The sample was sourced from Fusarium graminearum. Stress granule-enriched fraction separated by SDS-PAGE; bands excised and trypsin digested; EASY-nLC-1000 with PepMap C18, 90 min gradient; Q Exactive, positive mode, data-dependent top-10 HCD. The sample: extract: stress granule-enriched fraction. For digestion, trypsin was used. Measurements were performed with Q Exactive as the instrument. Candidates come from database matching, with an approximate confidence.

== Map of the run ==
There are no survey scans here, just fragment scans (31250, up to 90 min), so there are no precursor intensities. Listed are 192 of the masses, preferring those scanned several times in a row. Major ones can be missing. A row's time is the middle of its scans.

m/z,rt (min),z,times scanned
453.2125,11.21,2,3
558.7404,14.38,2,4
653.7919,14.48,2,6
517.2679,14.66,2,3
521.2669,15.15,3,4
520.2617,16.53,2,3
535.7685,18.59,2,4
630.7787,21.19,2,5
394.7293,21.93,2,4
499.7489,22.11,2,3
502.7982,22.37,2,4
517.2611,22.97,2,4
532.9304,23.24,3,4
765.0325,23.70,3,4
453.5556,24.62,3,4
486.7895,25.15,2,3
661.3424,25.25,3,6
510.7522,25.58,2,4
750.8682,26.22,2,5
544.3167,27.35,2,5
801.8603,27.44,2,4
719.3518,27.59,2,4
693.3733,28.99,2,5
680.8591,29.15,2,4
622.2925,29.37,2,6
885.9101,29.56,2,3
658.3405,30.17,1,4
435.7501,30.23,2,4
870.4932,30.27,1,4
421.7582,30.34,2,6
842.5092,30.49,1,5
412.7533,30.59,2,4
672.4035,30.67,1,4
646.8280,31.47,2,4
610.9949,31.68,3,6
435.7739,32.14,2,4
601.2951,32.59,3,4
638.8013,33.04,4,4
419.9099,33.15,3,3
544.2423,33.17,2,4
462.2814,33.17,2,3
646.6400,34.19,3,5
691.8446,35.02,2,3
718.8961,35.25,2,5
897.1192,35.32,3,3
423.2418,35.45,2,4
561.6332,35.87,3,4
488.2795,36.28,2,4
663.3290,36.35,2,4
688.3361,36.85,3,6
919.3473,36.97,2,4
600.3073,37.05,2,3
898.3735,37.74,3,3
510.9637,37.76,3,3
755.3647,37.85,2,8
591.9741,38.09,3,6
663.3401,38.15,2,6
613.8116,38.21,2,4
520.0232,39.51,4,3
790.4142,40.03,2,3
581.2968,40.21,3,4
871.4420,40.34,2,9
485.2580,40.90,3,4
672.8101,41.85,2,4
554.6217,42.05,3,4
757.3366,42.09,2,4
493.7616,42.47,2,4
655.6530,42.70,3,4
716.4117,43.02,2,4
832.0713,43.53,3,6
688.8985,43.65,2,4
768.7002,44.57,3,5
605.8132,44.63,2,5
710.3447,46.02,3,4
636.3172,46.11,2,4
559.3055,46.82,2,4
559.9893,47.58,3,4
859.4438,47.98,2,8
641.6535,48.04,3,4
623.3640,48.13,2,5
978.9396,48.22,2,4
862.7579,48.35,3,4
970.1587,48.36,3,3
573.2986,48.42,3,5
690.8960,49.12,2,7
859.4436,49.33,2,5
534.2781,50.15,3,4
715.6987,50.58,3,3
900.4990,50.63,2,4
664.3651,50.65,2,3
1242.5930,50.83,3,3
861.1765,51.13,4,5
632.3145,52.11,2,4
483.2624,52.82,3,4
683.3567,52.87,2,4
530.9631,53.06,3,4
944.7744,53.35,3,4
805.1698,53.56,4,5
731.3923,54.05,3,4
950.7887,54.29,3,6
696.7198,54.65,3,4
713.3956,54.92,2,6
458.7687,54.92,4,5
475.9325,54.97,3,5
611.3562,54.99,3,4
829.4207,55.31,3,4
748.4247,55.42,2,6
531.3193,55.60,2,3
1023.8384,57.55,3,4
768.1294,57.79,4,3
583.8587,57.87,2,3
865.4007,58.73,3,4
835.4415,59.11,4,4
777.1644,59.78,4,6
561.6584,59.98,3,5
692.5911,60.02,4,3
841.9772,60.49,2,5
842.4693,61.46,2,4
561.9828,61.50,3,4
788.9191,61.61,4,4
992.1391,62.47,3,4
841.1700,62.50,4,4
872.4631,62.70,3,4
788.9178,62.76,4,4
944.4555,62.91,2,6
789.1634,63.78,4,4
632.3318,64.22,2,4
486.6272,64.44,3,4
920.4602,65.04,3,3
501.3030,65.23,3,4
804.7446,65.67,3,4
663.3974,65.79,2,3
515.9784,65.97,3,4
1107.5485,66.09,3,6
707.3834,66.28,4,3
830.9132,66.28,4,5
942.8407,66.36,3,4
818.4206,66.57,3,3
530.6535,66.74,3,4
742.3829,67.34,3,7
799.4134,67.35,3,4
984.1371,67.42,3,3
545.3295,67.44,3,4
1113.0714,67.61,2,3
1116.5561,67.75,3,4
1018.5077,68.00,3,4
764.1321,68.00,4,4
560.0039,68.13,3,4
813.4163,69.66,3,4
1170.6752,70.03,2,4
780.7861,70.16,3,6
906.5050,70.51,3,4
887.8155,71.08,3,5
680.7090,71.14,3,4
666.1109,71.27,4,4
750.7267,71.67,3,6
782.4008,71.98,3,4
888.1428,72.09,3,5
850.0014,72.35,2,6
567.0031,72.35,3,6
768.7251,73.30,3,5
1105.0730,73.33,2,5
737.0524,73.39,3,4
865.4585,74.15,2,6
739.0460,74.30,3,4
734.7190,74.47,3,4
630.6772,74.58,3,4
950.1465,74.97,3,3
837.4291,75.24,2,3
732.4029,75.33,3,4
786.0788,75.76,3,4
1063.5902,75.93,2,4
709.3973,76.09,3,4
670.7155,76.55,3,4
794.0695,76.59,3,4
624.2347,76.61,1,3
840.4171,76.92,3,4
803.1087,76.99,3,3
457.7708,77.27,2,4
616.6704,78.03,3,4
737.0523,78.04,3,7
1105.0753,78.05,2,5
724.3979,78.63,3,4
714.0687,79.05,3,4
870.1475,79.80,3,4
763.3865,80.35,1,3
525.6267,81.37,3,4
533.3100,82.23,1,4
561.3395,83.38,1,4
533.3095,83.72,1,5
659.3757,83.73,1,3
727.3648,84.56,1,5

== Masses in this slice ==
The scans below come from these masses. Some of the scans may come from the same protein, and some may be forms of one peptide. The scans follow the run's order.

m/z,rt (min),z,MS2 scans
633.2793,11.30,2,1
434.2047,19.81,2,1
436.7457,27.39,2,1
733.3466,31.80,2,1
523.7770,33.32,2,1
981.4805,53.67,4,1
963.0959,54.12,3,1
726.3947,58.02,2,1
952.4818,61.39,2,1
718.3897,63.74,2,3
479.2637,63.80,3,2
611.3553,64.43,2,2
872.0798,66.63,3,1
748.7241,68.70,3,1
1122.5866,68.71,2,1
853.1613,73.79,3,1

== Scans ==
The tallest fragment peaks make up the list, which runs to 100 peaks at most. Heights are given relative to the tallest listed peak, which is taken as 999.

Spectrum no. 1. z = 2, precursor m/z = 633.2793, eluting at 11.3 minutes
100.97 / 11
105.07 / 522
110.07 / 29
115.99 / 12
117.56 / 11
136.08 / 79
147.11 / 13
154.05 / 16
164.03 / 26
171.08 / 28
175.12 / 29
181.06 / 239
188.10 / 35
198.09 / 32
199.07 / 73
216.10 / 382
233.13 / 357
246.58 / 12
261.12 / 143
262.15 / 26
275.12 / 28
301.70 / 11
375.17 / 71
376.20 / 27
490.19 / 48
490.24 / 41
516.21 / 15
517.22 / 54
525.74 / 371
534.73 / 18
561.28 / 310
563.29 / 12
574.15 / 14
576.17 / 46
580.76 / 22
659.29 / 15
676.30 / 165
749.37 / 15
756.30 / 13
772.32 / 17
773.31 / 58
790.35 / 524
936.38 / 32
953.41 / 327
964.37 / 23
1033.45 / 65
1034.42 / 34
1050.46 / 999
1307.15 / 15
Interpretation: SQPYNDANNSR (high, 99%)
Fragment ions: 175.12 [y1]; 262.15 [y2]; 376.20 [y3]; 490.24 [y4]; 561.28 [y5]; 676.30 [y6]; 790.35 [y7]; 953.41 [y8]; 1050.46 [y9]; 525.74 [y9++]; 216.10 [b2]; 936.38 [y8-NH3]; 517.22 [y9-NH3++]; 580.76 [y10-H2O++]; 198.09 [b2-H2O]; 199.07 [b2-NH3]; 188.10 [a2]; 233.13 [internal PY-CO]; 261.12 [internal PY]; 375.17 [internal PYN]; 490.19 [internal PYND]; 136.08 [Y immonium]

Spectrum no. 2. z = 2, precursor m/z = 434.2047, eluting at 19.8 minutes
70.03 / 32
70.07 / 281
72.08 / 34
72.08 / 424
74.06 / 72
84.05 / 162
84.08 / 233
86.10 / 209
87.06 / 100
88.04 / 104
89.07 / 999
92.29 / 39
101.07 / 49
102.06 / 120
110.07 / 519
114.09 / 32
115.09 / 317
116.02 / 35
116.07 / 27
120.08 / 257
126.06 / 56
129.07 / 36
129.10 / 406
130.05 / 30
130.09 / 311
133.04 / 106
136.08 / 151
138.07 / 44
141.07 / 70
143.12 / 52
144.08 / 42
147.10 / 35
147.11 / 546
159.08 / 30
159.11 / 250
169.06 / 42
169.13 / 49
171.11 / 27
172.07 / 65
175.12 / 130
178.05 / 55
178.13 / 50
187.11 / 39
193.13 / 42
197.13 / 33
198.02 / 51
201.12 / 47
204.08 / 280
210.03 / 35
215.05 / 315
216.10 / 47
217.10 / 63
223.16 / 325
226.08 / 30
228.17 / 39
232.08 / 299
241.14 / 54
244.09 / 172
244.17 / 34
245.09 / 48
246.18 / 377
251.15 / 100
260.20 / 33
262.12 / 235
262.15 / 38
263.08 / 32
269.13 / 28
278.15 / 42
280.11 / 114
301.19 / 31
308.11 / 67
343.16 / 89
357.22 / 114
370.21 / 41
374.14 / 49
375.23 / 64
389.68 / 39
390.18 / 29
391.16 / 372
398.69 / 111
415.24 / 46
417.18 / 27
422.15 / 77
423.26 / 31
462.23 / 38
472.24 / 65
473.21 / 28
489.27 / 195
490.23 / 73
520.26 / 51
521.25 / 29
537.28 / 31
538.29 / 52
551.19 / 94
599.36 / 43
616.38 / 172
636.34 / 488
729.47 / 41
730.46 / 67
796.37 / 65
Interpretation: AC[Carbamidomethyl]FNEVK (high, 99%)
Fragment ions: 147.11 [y1]; 246.18 [y2]; 375.23 [y3]; 489.27 [y4]; 636.34 [y5]; 796.37 [y6]; 398.69 [y6++]; 232.08 [b2]; 129.10 [y1-H2O]; 130.09 [y1-NH3]; 228.17 [y2-H2O]; 357.22 [y3-H2O]; 472.24 [y4-NH3]; 389.68 [y6-H2O++]; 390.18 [y6-NH3++]; 204.08 [a2]; 343.16 [internal NEV]; 391.16 [internal FNE]; 422.15 [internal C[Carbamidomethyl]FN]; 490.23 [internal FNEV]; 551.19 [internal C[Carbamidomethyl]FNE]; 72.08 [V immonium]; 84.05 [E-H2O immonium]; 84.08 [K-NH3 immonium]; 87.06 [N immonium]; 102.06 [E immonium]; 120.08 [F immonium]; 133.04 [C(cam) immonium]

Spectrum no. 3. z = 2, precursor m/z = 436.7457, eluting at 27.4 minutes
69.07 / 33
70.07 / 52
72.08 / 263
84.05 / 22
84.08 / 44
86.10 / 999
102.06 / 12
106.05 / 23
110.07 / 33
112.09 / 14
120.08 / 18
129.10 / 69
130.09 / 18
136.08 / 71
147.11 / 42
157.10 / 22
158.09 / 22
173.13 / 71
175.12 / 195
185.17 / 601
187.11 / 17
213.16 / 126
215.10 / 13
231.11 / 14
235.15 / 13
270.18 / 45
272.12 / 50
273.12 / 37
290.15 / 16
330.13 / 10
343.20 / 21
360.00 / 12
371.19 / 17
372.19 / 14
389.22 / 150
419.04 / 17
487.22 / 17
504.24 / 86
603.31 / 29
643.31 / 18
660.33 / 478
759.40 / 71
Interpretation: IVGVDVDR (high, 99%)
Fragment ions: 175.12 [y1]; 290.15 [y2]; 389.22 [y3]; 504.24 [y4]; 603.31 [y5]; 660.33 [y6]; 759.40 [y7]; 213.16 [b2]; 270.18 [b3]; 158.09 [y1-NH3]; 273.12 [y2-NH3]; 372.19 [y3-NH3]; 487.22 [y4-NH3]; 643.31 [y6-NH3]; 185.17 [a2]; 129.10 [internal VG-CO]; 157.10 [internal VG]; 187.11 [internal VD-CO]; 215.10 [internal VD]; 272.12 [internal GVD]; 330.13 [internal DVD]; 371.19 [internal VGVD]; 72.08 [V immonium]; 86.10 [L/I immonium]; 112.09 [R-NH3 immonium]

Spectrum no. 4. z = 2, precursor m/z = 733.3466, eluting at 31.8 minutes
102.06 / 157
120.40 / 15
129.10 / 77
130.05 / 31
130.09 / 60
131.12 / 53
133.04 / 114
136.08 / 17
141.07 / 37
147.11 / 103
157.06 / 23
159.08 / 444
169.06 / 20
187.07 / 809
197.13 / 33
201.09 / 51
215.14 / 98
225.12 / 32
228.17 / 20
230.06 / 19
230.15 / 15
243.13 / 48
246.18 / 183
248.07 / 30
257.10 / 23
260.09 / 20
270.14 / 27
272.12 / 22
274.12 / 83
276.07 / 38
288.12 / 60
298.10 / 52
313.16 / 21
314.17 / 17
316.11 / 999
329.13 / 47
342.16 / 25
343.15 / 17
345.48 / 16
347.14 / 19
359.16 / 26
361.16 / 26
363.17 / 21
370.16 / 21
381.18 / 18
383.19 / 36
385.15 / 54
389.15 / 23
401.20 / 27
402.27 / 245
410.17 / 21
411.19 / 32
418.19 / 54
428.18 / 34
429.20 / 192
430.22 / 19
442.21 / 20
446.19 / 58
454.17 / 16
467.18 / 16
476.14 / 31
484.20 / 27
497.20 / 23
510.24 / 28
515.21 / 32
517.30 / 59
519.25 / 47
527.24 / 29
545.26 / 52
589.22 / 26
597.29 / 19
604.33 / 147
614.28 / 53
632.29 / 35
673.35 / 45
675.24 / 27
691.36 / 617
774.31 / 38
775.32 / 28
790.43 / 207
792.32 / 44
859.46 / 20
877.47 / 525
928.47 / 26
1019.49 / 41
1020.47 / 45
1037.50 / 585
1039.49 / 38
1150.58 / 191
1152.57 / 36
Interpretation: DAELC[Carbamidomethyl]SVSSDGVVK (high, 99%)
Fragment ions: 147.11 [y1]; 246.18 [y2]; 402.27 [y4]; 517.30 [y5]; 604.33 [y6]; 691.36 [y7]; 790.43 [y8]; 877.47 [y9]; 1037.50 [y10]; 519.25 [y10++]; 1150.58 [y11]; 187.07 [b2]; 316.11 [b3]; 429.20 [b4]; 129.10 [y1-H2O]; 130.09 [y1-NH3]; 228.17 [y2-H2O]; 673.35 [y7-H2O]; 859.46 [y9-H2O]; 1019.49 [y10-H2O]; 1020.47 [y10-NH3]; 510.24 [y10-H2O++]; 169.06 [b2-H2O]; 298.10 [b3-H2O]; 411.19 [b4-H2O]; 159.08 [a2]; 288.12 [a3]; 401.20 [a4]; 201.09 [internal AE]; 215.14 [internal EL-CO]; 225.12 [internal EL-H2O]; 230.06 [internal C[Carbamidomethyl]S-H2O]; 243.13 [internal EL]; 248.07 [internal C[Carbamidomethyl]S]; 260.09 [internal SDG]; 272.12 [internal DGV]; 274.12 [internal LC[Carbamidomethyl]]; 314.17 [internal AEL]; 329.13 [internal C[Carbamidomethyl]SV-H2O]; 343.15 [internal LC[Carbamidomethyl]S-H2O]; 347.14 [internal C[Carbamidomethyl]SV]; 359.16 [internal SDGV]; 361.16 [internal LC[Carbamidomethyl]S]; 102.06 [E immonium]; 133.04 [C(cam) immonium]

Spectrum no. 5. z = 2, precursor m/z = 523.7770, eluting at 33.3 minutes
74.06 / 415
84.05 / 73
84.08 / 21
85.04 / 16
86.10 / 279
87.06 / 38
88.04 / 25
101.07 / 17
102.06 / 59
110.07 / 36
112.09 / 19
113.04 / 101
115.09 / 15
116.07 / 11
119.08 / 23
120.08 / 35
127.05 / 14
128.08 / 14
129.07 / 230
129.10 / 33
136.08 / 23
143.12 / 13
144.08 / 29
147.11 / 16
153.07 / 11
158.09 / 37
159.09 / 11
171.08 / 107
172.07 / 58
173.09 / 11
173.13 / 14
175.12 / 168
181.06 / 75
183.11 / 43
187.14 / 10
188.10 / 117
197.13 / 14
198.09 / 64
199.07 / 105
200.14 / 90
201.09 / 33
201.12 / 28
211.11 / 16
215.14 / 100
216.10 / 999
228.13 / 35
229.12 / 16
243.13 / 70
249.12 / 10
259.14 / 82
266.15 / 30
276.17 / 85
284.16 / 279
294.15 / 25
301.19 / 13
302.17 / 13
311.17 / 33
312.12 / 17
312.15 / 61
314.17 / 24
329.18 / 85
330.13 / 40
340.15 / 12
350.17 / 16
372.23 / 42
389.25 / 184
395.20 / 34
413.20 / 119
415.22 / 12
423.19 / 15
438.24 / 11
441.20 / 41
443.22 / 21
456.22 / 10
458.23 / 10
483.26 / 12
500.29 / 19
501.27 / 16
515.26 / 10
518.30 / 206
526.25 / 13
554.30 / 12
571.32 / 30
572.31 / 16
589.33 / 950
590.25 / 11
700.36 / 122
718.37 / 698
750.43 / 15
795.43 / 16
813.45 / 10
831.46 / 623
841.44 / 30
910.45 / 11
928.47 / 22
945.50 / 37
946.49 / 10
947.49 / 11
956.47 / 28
Interpretation: TNLEAELTR (high, 99%)
Fragment ions: 175.12 [y1]; 276.17 [y2]; 389.25 [y3]; 518.30 [y4]; 589.33 [y5]; 718.37 [y6]; 831.46 [y7]; 945.50 [y8]; 216.10 [b2]; 329.18 [b3]; 458.23 [b4]; 158.09 [y1-NH3]; 259.14 [y2-NH3]; 372.23 [y3-NH3]; 500.29 [y4-H2O]; 501.27 [y4-NH3]; 571.32 [y5-H2O]; 572.31 [y5-NH3]; 700.36 [y6-H2O]; 813.45 [y7-H2O]; 928.47 [y8-NH3]; 198.09 [b2-H2O]; 199.07 [b2-NH3]; 311.17 [b3-H2O]; 312.15 [b3-NH3]; 441.20 [b4-NH3]; 74.06 [a1]; 188.10 [a2]; 301.19 [a3]; 515.26 [precursor-NH3++]; 173.09 [internal EA-CO]; 187.14 [internal LT-CO]; 197.13 [internal LT-H2O]; 200.14 [internal NL-CO]; 201.09 [internal EA]; 215.14 [internal LT]; 228.13 [internal NL]; 243.13 [internal LE]; 312.12 [internal EAE-H2O]; 314.17 [internal LEA]; 330.13 [internal EAE]; 415.22 [internal AELT]; 443.22 [internal LEAE]; 84.05 [E-H2O immonium]; 86.10 [L/I immonium]; 87.06 [N immonium]; 102.06 [E immonium]; 112.09 [R-NH3 immonium]

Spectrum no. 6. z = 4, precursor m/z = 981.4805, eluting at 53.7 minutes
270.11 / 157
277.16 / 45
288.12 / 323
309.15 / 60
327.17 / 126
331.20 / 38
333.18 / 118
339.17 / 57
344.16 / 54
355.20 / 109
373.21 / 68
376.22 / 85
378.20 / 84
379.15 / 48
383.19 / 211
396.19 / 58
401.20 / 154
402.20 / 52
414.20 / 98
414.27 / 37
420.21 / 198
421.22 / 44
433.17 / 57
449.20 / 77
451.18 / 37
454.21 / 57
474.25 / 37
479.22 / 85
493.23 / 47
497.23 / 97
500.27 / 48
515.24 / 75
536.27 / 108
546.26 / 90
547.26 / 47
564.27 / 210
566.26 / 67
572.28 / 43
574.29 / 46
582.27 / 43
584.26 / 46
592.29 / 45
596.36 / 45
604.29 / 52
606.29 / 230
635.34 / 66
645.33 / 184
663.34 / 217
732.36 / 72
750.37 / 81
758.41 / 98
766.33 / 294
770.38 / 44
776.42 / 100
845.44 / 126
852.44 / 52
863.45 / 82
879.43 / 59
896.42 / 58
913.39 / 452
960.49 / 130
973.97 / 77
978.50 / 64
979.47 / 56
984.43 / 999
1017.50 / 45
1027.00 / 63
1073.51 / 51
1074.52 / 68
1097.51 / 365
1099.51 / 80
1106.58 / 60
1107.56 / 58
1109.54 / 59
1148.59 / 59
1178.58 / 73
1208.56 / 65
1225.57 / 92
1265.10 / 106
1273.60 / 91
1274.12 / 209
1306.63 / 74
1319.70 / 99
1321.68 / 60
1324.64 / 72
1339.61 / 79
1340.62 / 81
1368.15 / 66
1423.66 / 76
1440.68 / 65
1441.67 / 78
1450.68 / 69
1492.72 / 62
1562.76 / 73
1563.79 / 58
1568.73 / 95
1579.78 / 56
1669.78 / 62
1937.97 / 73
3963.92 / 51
Interpretation: ADTIYVLSPTQSTPISTHQQSVQTNQIAFC[Carbamidomethyl]WSGEK (high, 99%)
Fragment ions: 333.18 [y3]; 420.21 [y4]; 606.29 [y5]; 766.33 [y6]; 913.39 [y7]; 984.43 [y8]; 1097.51 [y9]; 1225.57 [y10]; 1339.61 [y11]; 1440.68 [y12]; 1568.73 [y13]; 1273.60 [y22++]; 288.12 [b3]; 401.20 [b4]; 564.27 [b5]; 663.34 [b6]; 776.42 [b7]; 863.45 [b8]; 402.20 [y4-H2O]; 604.29 [y10-H2O++]; 1265.10 [y22-NH3++]; 270.11 [b3-H2O]; 383.19 [b4-H2O]; 546.26 [b5-H2O]; 645.33 [b6-H2O]; 758.41 [b7-H2O]; 845.44 [b8-H2O]; 373.21 [a4]; 536.27 [a5]; 635.34 [a6]; 277.16 [internal IY]; 309.15 [internal PTQ-H2O]; 327.17 [internal PTQ]; 344.16 [internal QQS]; 376.22 [internal IYV]; 378.20 [internal TIY]; 379.15 [internal AFC[Carbamidomethyl]]; 414.20 [internal SPTQ]; 454.21 [internal STHQ]; 493.23 [internal DTIY]; 515.24 [internal PTQST]; 1340.62 [y11 iso1]; 1441.67 [y12 iso1]

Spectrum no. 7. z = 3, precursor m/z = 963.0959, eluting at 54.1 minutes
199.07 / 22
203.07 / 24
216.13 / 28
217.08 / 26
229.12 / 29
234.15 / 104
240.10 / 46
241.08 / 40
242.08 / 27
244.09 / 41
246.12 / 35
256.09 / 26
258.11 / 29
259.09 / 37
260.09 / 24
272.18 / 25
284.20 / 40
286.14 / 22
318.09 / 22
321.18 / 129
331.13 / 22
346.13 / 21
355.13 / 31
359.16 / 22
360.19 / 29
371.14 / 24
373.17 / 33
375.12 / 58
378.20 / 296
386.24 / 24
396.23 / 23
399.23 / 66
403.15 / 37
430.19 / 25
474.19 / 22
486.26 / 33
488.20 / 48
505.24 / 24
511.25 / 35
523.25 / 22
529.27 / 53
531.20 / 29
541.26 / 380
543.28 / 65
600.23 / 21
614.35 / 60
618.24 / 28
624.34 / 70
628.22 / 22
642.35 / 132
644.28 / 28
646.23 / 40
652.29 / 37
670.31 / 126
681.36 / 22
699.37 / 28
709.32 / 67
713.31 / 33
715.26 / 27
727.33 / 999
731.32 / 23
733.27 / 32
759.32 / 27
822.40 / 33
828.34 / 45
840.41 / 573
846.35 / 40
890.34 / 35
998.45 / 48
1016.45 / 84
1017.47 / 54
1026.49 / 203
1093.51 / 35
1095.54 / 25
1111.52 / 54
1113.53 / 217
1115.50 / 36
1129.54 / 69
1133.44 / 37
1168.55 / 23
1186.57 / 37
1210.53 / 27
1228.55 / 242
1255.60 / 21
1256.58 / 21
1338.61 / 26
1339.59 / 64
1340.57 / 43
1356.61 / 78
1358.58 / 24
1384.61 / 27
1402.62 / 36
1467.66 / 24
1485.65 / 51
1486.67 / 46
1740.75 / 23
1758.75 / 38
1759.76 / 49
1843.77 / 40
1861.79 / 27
Interpretation: GLLDSGVGSDDIGSEEQDSWLGEYGSSK (high, 99%)
Fragment ions: 234.15 [y2]; 321.18 [y3]; 378.20 [y4]; 541.26 [y5]; 670.31 [y6]; 727.33 [y7]; 840.41 [y8]; 1026.49 [y9]; 1113.53 [y10]; 1228.55 [y11]; 1356.61 [y12]; 1485.65 [y13]; 1758.75 [y16]; 284.20 [b3]; 399.23 [b4]; 486.26 [b5]; 543.28 [b6]; 642.35 [b7]; 699.37 [b8]; 1016.45 [b11]; 1129.54 [b12]; 1186.57 [b13]; 1402.62 [b15]; 1861.79 [b19]; 216.13 [y2-H2O]; 360.19 [y4-H2O]; 523.25 [y5-H2O]; 652.29 [y6-H2O]; 709.32 [y7-H2O]; 822.40 [y8-H2O]; 505.24 [y9-NH3++]; 1339.59 [y12-NH3]; 1740.75 [y16-H2O]; 624.34 [b7-H2O]; 681.36 [b8-H2O]; 998.45 [b11-H2O]; 1111.52 [b12-H2O]; 1168.55 [b13-H2O]; 1384.61 [b15-H2O]; 1843.77 [b19-H2O]; 614.35 [a7]; 199.07 [internal SE-H2O]; 203.07 [internal DS]; 217.08 [internal SE]; 229.12 [internal LD]; 240.10 [internal EQ-H2O]; 241.08 [internal EE-H2O]; 242.08 [internal DSG-H2O]; 244.09 [internal QD]; 258.11 [internal EQ]; 259.09 [internal EE]; 260.09 [internal DSG]; 286.14 [internal DIG]; 318.09 [internal SDD]; 331.13 [internal QDS]; 346.13 [internal SEE]; 359.16 [internal DSGV]; 373.17 [internal LDSG]; 375.12 [internal GSDD]; 403.15 [internal GSEE]; 474.19 [internal SEEQ]; 1759.76 [y16 iso1]

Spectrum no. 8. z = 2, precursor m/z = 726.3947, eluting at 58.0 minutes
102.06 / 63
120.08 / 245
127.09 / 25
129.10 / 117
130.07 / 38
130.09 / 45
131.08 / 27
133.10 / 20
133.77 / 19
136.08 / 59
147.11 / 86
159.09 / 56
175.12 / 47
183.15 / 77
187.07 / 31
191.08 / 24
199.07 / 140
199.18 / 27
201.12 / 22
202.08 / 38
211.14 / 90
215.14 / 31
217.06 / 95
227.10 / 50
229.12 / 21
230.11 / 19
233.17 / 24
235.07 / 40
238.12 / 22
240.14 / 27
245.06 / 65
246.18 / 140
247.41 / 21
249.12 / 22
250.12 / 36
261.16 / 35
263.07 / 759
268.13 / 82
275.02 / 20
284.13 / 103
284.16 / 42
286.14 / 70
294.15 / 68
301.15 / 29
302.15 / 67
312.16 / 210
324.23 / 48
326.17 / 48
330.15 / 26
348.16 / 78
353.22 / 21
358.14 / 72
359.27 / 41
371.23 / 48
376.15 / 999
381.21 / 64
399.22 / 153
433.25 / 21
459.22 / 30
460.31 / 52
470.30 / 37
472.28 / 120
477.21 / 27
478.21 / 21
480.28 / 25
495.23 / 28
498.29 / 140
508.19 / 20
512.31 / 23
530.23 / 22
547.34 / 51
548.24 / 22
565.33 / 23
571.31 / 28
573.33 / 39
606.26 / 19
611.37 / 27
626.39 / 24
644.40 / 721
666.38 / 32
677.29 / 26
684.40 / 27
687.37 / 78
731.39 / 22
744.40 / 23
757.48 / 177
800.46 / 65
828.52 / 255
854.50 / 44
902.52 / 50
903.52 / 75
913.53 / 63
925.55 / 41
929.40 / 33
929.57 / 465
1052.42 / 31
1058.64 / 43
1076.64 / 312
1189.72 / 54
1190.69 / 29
Interpretation: M[Oxidation]DLFTALPSTLVK (high, 99%)
Fragment ions: 147.11 [y1]; 246.18 [y2]; 359.27 [y3]; 460.31 [y4]; 547.34 [y5]; 644.40 [y6]; 757.48 [y7]; 828.52 [y8]; 929.57 [y9]; 1076.64 [y10]; 1189.72 [y11]; 263.07 [b2]; 376.15 [b3]; 129.10 [y1-H2O]; 130.09 [y1-NH3]; 626.39 [y6-H2O]; 1058.64 [y10-H2O]; 199.07 [b2-CH4SO]; 245.06 [b2-H2O]; 312.16 [b3-CH4SO]; 358.14 [b3-H2O]; 606.26 [b5-H2O]; 677.29 [b6-H2O]; 744.40 [b7-CH4SO]; 235.07 [a2]; 348.16 [a3]; 183.15 [internal LP-CO]; 201.12 [internal DL-CO]; 211.14 [internal LP]; 215.14 [internal TL]; 229.12 [internal DL]; 233.17 [internal LF-CO]; 249.12 [internal FT]; 261.16 [internal LF]; 268.13 [internal PST-H2O]; 286.14 [internal PST]; 399.22 [internal LPST]; 498.29 [internal PSTLV]; 120.08 [F immonium]

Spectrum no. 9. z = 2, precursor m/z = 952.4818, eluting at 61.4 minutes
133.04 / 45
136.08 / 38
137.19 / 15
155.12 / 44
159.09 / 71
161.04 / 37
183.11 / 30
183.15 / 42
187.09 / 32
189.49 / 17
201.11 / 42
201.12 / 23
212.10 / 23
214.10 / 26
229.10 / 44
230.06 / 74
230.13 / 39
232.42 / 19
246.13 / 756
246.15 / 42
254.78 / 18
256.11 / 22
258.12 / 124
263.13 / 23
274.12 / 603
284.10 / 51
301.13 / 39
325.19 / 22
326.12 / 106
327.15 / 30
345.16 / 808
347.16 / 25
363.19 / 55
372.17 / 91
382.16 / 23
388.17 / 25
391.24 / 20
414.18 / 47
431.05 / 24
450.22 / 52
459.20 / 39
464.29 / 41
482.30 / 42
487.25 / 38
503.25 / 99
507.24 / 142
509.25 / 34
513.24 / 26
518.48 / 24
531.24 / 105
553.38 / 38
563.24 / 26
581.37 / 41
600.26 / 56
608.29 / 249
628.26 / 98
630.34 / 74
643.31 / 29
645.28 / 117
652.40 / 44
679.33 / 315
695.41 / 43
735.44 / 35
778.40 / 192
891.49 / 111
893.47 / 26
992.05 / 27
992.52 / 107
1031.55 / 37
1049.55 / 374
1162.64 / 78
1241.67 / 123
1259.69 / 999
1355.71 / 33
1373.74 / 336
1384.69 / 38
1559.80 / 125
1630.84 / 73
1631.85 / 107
Interpretation: C[Carbamidomethyl]IAWNPLGTLVATGSSEK (high, 99%)
Fragment ions: 363.19 [y3]; 450.22 [y4]; 507.24 [y5]; 608.29 [y6]; 679.33 [y7]; 778.40 [y8]; 891.49 [y9]; 992.52 [y10]; 1049.55 [y11]; 1162.64 [y12]; 1259.69 [y13]; 630.34 [y13++]; 1373.74 [y14]; 1559.80 [y15]; 1630.84 [y16]; 274.12 [b2]; 345.16 [b3]; 531.24 [b4]; 645.28 [b5]; 1031.55 [y11-H2O]; 1241.67 [y13-H2O]; 1355.71 [y14-H2O]; 256.11 [b2-H2O]; 327.15 [b3-H2O]; 628.26 [b5-NH3]; 133.04 [a1]; 246.13 [a2]; 503.25 [a4]; 212.10 [internal NP]; 230.13 [internal AW-CO]; 258.12 [internal AW]; 301.13 [internal WN]; 325.19 [internal NPL]; 372.17 [internal AWN]; 482.30 [internal PLGTL]; 581.37 [internal PLGTLV]; 159.09 [W immonium]; 1631.85 [y16 iso1]

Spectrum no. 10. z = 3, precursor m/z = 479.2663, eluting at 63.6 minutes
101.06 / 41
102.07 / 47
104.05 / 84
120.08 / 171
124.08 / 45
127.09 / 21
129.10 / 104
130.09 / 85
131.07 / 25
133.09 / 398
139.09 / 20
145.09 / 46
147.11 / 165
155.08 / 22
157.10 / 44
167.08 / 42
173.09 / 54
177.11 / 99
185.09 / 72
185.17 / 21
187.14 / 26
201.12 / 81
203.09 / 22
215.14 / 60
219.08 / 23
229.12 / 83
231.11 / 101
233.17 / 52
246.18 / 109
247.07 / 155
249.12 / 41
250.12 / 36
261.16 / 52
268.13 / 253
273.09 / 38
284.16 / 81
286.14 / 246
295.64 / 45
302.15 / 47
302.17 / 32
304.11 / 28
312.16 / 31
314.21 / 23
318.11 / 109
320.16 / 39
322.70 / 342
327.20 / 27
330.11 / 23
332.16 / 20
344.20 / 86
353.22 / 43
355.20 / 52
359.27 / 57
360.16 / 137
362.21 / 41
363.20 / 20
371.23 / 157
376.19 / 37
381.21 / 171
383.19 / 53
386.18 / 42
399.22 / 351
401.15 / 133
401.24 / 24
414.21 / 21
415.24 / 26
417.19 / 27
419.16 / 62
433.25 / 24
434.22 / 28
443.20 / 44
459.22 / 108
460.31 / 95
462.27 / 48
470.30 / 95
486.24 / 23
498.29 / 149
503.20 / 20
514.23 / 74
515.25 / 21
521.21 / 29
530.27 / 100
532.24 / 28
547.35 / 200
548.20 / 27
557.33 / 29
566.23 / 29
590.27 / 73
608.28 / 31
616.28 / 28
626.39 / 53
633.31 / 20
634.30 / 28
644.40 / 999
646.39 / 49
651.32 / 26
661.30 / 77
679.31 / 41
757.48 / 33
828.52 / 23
Against scan 8, the neutral mass is about 16.00 Da lighter. Recurring here: that scan's y1, y2, y3, y4, y5, y6, y7 and y8. Moved by the same mass: that scan's b2 to 247.07, b3 to 360.16.
Interpretation: MDLFTALPSTLVK (high, 99%)
Fragment ions: 147.11 [y1]; 246.18 [y2]; 359.27 [y3]; 460.31 [y4]; 547.35 [y5]; 644.40 [y6]; 322.70 [y6++]; 757.48 [y7]; 828.52 [y8]; 247.07 [b2]; 360.16 [b3]; 608.28 [b5]; 679.31 [b6]; 129.10 [y1-H2O]; 130.09 [y1-NH3]; 626.39 [y6-H2O]; 590.27 [b5-H2O]; 661.30 [b6-H2O]; 219.08 [a2]; 332.16 [a3]; 651.32 [a6]; 268.13 [internal PST-H2O]; 284.16 [internal STL-H2O]; 286.14 [internal PST]; 302.15 [internal FTA-H2O]; 302.17 [internal STL]; 314.21 [internal TLV]; 320.16 [internal FTA]; 344.20 [internal LFT-H2O]; 362.21 [internal LFT]; 376.19 [internal DLF]; 399.22 [internal LPST]; 401.24 [internal STLV]; 433.25 [internal LFTA]; 498.29 [internal PSTLV]; 104.05 [M immonium]; 120.08 [F immonium]

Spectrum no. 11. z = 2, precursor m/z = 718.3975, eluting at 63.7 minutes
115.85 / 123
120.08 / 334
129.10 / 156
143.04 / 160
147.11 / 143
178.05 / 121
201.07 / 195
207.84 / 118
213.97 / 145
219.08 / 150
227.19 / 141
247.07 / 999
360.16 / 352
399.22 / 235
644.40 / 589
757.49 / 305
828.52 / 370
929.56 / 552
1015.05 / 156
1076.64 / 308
Same neutral mass as scan 10, at another charge and at about the same time. Shared peaks include that scan's b2, b3, y1, y6, y7 and y8.
Interpretation: MDLFTALPSTLVK (high, 99%)
Fragment ions: 147.11 [y1]; 644.40 [y6]; 757.49 [y7]; 828.52 [y8]; 929.56 [y9]; 1076.64 [y10]; 247.07 [b2]; 360.16 [b3]; 129.10 [y1-H2O]; 219.08 [a2]; 399.22 [internal LPST]; 120.08 [F immonium]

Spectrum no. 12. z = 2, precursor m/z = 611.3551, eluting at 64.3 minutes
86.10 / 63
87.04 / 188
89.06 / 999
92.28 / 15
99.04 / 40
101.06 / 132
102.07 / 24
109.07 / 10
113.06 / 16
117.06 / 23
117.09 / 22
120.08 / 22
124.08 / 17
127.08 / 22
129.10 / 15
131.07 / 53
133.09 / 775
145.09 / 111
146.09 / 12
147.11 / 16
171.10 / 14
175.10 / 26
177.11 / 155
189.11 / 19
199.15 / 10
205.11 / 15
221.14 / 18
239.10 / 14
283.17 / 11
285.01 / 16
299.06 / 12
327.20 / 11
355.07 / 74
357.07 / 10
Interpretation: unidentified

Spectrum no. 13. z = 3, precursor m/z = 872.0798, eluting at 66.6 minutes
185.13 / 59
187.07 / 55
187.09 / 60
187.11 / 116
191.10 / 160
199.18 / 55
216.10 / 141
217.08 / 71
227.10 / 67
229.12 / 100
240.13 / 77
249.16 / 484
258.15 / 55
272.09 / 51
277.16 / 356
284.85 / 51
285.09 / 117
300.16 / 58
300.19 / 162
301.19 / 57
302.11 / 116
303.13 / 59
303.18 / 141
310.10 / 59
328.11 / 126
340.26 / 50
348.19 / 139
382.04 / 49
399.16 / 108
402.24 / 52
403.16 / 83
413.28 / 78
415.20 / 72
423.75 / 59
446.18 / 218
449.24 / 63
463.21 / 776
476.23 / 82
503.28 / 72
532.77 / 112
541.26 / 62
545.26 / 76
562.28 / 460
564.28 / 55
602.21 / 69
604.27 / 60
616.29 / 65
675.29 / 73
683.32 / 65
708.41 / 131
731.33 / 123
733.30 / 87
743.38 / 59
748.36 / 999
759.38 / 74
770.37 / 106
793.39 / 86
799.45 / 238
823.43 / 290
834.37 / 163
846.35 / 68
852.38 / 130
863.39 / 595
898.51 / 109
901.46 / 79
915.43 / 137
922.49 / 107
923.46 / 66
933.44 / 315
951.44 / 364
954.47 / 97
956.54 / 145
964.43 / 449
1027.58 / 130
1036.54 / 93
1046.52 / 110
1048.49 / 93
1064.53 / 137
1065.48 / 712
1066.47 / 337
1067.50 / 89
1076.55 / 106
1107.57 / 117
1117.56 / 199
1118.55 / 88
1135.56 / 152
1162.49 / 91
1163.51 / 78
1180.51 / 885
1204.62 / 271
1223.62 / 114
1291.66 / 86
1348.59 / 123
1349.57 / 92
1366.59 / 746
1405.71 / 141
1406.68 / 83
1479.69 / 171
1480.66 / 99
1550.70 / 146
Interpretation: YLATGGSDSVIALWDTTDWVC[Carbamidomethyl]QR (high, 99%)
Fragment ions: 303.18 [y2]; 463.21 [y3]; 562.28 [y4]; 748.36 [y5]; 863.39 [y6]; 964.43 [y7]; 1065.48 [y8]; 1180.51 [y9]; 1366.59 [y10]; 1479.69 [y11]; 1550.70 [y12]; 277.16 [b2]; 348.19 [b3]; 449.24 [b4]; 852.38 [b9]; 951.44 [b10]; 1064.53 [b11]; 1135.56 [b12]; 446.18 [y3-NH3]; 545.26 [y4-NH3]; 731.33 [y5-NH3]; 846.35 [y6-NH3]; 1162.49 [y9-H2O]; 1348.59 [y10-H2O]; 1349.57 [y10-NH3]; 675.29 [y10-NH3++]; 834.37 [b9-H2O]; 933.44 [b10-H2O]; 1046.52 [b11-H2O]; 1117.56 [b12-H2O]; 249.16 [a2]; 1036.54 [a11]; 1107.57 [a12]; 185.13 [internal LA]; 187.11 [internal SV]; 216.10 [internal TGG]; 217.08 [internal DT]; 300.19 [internal SVI]; 302.11 [internal WD]; 303.13 [internal TGGS]; 403.16 [internal WDT]; 415.20 [internal LWD]

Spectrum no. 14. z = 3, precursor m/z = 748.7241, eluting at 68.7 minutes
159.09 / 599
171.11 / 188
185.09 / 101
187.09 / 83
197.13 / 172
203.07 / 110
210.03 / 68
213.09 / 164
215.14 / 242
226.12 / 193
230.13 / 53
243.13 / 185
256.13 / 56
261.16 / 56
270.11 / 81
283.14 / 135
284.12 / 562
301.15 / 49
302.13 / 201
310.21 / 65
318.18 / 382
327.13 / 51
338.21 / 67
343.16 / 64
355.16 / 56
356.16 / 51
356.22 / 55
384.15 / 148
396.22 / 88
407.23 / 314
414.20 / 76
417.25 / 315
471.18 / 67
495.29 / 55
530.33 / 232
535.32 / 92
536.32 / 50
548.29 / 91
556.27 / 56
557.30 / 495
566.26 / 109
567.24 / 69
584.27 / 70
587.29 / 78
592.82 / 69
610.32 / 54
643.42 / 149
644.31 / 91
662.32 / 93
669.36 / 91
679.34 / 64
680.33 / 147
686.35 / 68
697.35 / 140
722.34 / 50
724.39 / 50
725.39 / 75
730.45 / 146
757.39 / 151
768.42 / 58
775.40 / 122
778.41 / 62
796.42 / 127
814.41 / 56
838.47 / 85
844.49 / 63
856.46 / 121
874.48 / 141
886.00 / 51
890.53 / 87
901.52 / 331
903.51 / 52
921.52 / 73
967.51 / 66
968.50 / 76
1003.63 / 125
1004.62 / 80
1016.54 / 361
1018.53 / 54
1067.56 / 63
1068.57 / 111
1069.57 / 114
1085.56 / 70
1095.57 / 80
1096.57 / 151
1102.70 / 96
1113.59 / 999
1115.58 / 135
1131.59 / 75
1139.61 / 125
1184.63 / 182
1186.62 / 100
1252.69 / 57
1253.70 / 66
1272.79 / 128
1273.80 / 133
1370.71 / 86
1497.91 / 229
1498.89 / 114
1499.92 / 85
Interpretation: GLGDAFTLVWAPDGNSLLVGNK (high, 99%)
Fragment ions: 261.16 [y2]; 318.18 [y3]; 417.25 [y4]; 530.33 [y5]; 643.42 [y6]; 730.45 [y7]; 844.49 [y8]; 901.52 [y9]; 1016.54 [y10]; 1113.59 [y11]; 557.30 [y11++]; 1184.63 [y12]; 592.82 [y12++]; 1370.71 [y13]; 171.11 [b2]; 343.16 [b4]; 414.20 [b5]; 662.32 [b7]; 775.40 [b8]; 874.48 [b9]; 1131.59 [b11]; 301.15 [y3-NH3]; 1095.57 [y11-H2O]; 1096.57 [y11-NH3]; 548.29 [y11-H2O++]; 1085.56 [y21-NH3++]; 644.31 [b7-H2O]; 757.39 [b8-H2O]; 856.46 [b9-H2O]; 185.09 [internal PD-CO]; 197.13 [internal TL-H2O]; 213.09 [internal PD]; 215.14 [internal TL]; 270.11 [internal PDG]; 284.12 [internal APD]; 384.15 [internal PDGN]; 471.18 [internal PDGNS]; 584.27 [internal PDGNSL]; 159.09 [W immonium]

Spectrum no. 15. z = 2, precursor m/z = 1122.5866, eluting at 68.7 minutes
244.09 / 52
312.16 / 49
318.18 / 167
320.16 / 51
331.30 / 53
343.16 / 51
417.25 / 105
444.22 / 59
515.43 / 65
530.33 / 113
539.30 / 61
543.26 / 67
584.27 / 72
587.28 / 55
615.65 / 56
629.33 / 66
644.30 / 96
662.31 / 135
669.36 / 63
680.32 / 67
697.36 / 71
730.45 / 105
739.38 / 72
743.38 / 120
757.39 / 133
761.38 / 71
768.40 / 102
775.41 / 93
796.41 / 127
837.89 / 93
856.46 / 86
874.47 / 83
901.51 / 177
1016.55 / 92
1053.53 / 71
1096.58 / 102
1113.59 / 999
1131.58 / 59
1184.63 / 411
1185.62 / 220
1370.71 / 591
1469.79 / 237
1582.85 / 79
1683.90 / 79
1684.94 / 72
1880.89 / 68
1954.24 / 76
The same neutral mass as scan 14, in a different charge state and at about the same time. The peaks in common include that scan's y4, y5, y7, y9, y10, y11, y12 and y13.
Interpretation: GLGDAFTLVWAPDGNSLLVGNK (high, 99%)
Fragment ions: 318.18 [y3]; 417.25 [y4]; 530.33 [y5]; 730.45 [y7]; 901.51 [y9]; 1016.55 [y10]; 1113.59 [y11]; 1184.63 [y12]; 1370.71 [y13]; 1469.79 [y14]; 1582.85 [y15]; 1683.90 [y16]; 343.16 [b4]; 662.31 [b7]; 775.41 [b8]; 874.47 [b9]; 1131.58 [b11]; 1096.58 [y11-NH3]; 543.26 [b6-H2O]; 644.30 [b7-H2O]; 757.39 [b8-H2O]; 856.46 [b9-H2O]; 244.09 [internal GDA]; 320.16 [internal AFT]; 584.27 [internal PDGNSL]

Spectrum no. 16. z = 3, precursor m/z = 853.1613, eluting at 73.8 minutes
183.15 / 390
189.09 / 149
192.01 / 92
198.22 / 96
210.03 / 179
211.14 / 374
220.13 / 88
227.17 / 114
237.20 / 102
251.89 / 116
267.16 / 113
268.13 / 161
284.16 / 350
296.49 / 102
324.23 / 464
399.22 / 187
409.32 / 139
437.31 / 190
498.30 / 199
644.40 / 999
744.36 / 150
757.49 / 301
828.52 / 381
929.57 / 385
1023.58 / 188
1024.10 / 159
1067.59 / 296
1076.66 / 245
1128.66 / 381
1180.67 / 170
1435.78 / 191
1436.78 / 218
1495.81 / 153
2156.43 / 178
Relative to scan 11, this peptide measures about 1121.68 Da heavier. Shared peaks include that scan's y6, y7, y8 and y9.
Interpretation: TSIPILIAANKMDLFTALPSTLVK (fairly high, 90%)
Fragment ions: 644.40 [y6]; 757.49 [y7]; 828.52 [y8]; 929.57 [y9]; 1435.78 [y13]; 1023.58 [y19++]; 1128.66 [y21++]; 189.09 [b2]; 399.22 [b4]; 284.16 [b3-H2O]; 183.15 [internal IP-CO]; 211.14 [internal IP]; 227.17 [internal IL]; 324.23 [internal IPI]; 437.31 [internal IPIL]; 1436.78 [y13 iso1]

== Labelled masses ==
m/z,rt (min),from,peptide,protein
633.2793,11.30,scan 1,SQPYNDANNSR,Uncharacterized protein (A0A2H3GCK4)
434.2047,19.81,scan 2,AC[Carbamidomethyl]FNEVK,Uncharacterized protein (A0A2H3GCK4)
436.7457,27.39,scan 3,IVGVDVDR,Uncharacterized protein (A0A2H3GCK4)
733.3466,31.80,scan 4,DAELC[Carbamidomethyl]SVSSDGVVK,Uncharacterized protein (A0A2H3GCK4)
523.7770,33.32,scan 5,TNLEAELTR,Signal recognition particle receptor subunit beta (A0A2H3FMB3)
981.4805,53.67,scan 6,ADTIYVLSPTQSTPISTHQQSVQTNQIAFC[Carbamidomethyl]WSGEK,Uncharacterized protein (A0A2H3GCK4)
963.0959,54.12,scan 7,GLLDSGVGSDDIGSEEQDSWLGEYGSSK,Signal recognition particle receptor subunit beta (A0A2H3FMB3)
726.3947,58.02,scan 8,M[Oxidation]DLFTALPSTLVK,Signal recognition particle receptor subunit beta (A0A2H3FMB3)
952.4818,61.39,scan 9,C[Carbamidomethyl]IAWNPLGTLVATGSSEK,Uncharacterized protein (A0A2H3GCK4)
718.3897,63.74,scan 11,MDLFTALPSTLVK,Signal recognition particle receptor subunit beta (A0A2H3FMB3)
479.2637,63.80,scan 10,MDLFTALPSTLVK,Signal recognition particle receptor subunit beta (A0A2H3FMB3)
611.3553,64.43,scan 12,no label,-
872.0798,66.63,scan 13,YLATGGSDSVIALWDTTDWVC[Carbamidomethyl]QR,Uncharacterized protein (A0A2H3GCK4)
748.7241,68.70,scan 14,GLGDAFTLVWAPDGNSLLVGNK,Uncharacterized protein (A0A2H3GCK4)
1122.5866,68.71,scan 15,GLGDAFTLVWAPDGNSLLVGNK,Uncharacterized protein (A0A2H3GCK4)
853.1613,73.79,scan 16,TSIPILIAANKMDLFTALPSTLVK,Signal recognition particle receptor subunit beta (A0A2H3FMB3)

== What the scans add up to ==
- Scans 1, 2, 3, 4, 6, 9, 13, 14 and 15: 8 peptides of Uncharacterized protein (FUG_LOCUS580565, A0A2H3GCK4, Gibberella zeae). These scans cover residues 25-35, 44-61, 96-109, 117-180, 233-255 and 328-335 of its 336 residues.
- Scans 5, 7, 8, 10, 11 and 16: 4 peptides of Signal recognition particle receptor subunit beta (FUG_LOCUS323919, A0A2H3FMB3, Gibberella zeae). These scans cover residues 179-211 and 219-246 of its 284 residues.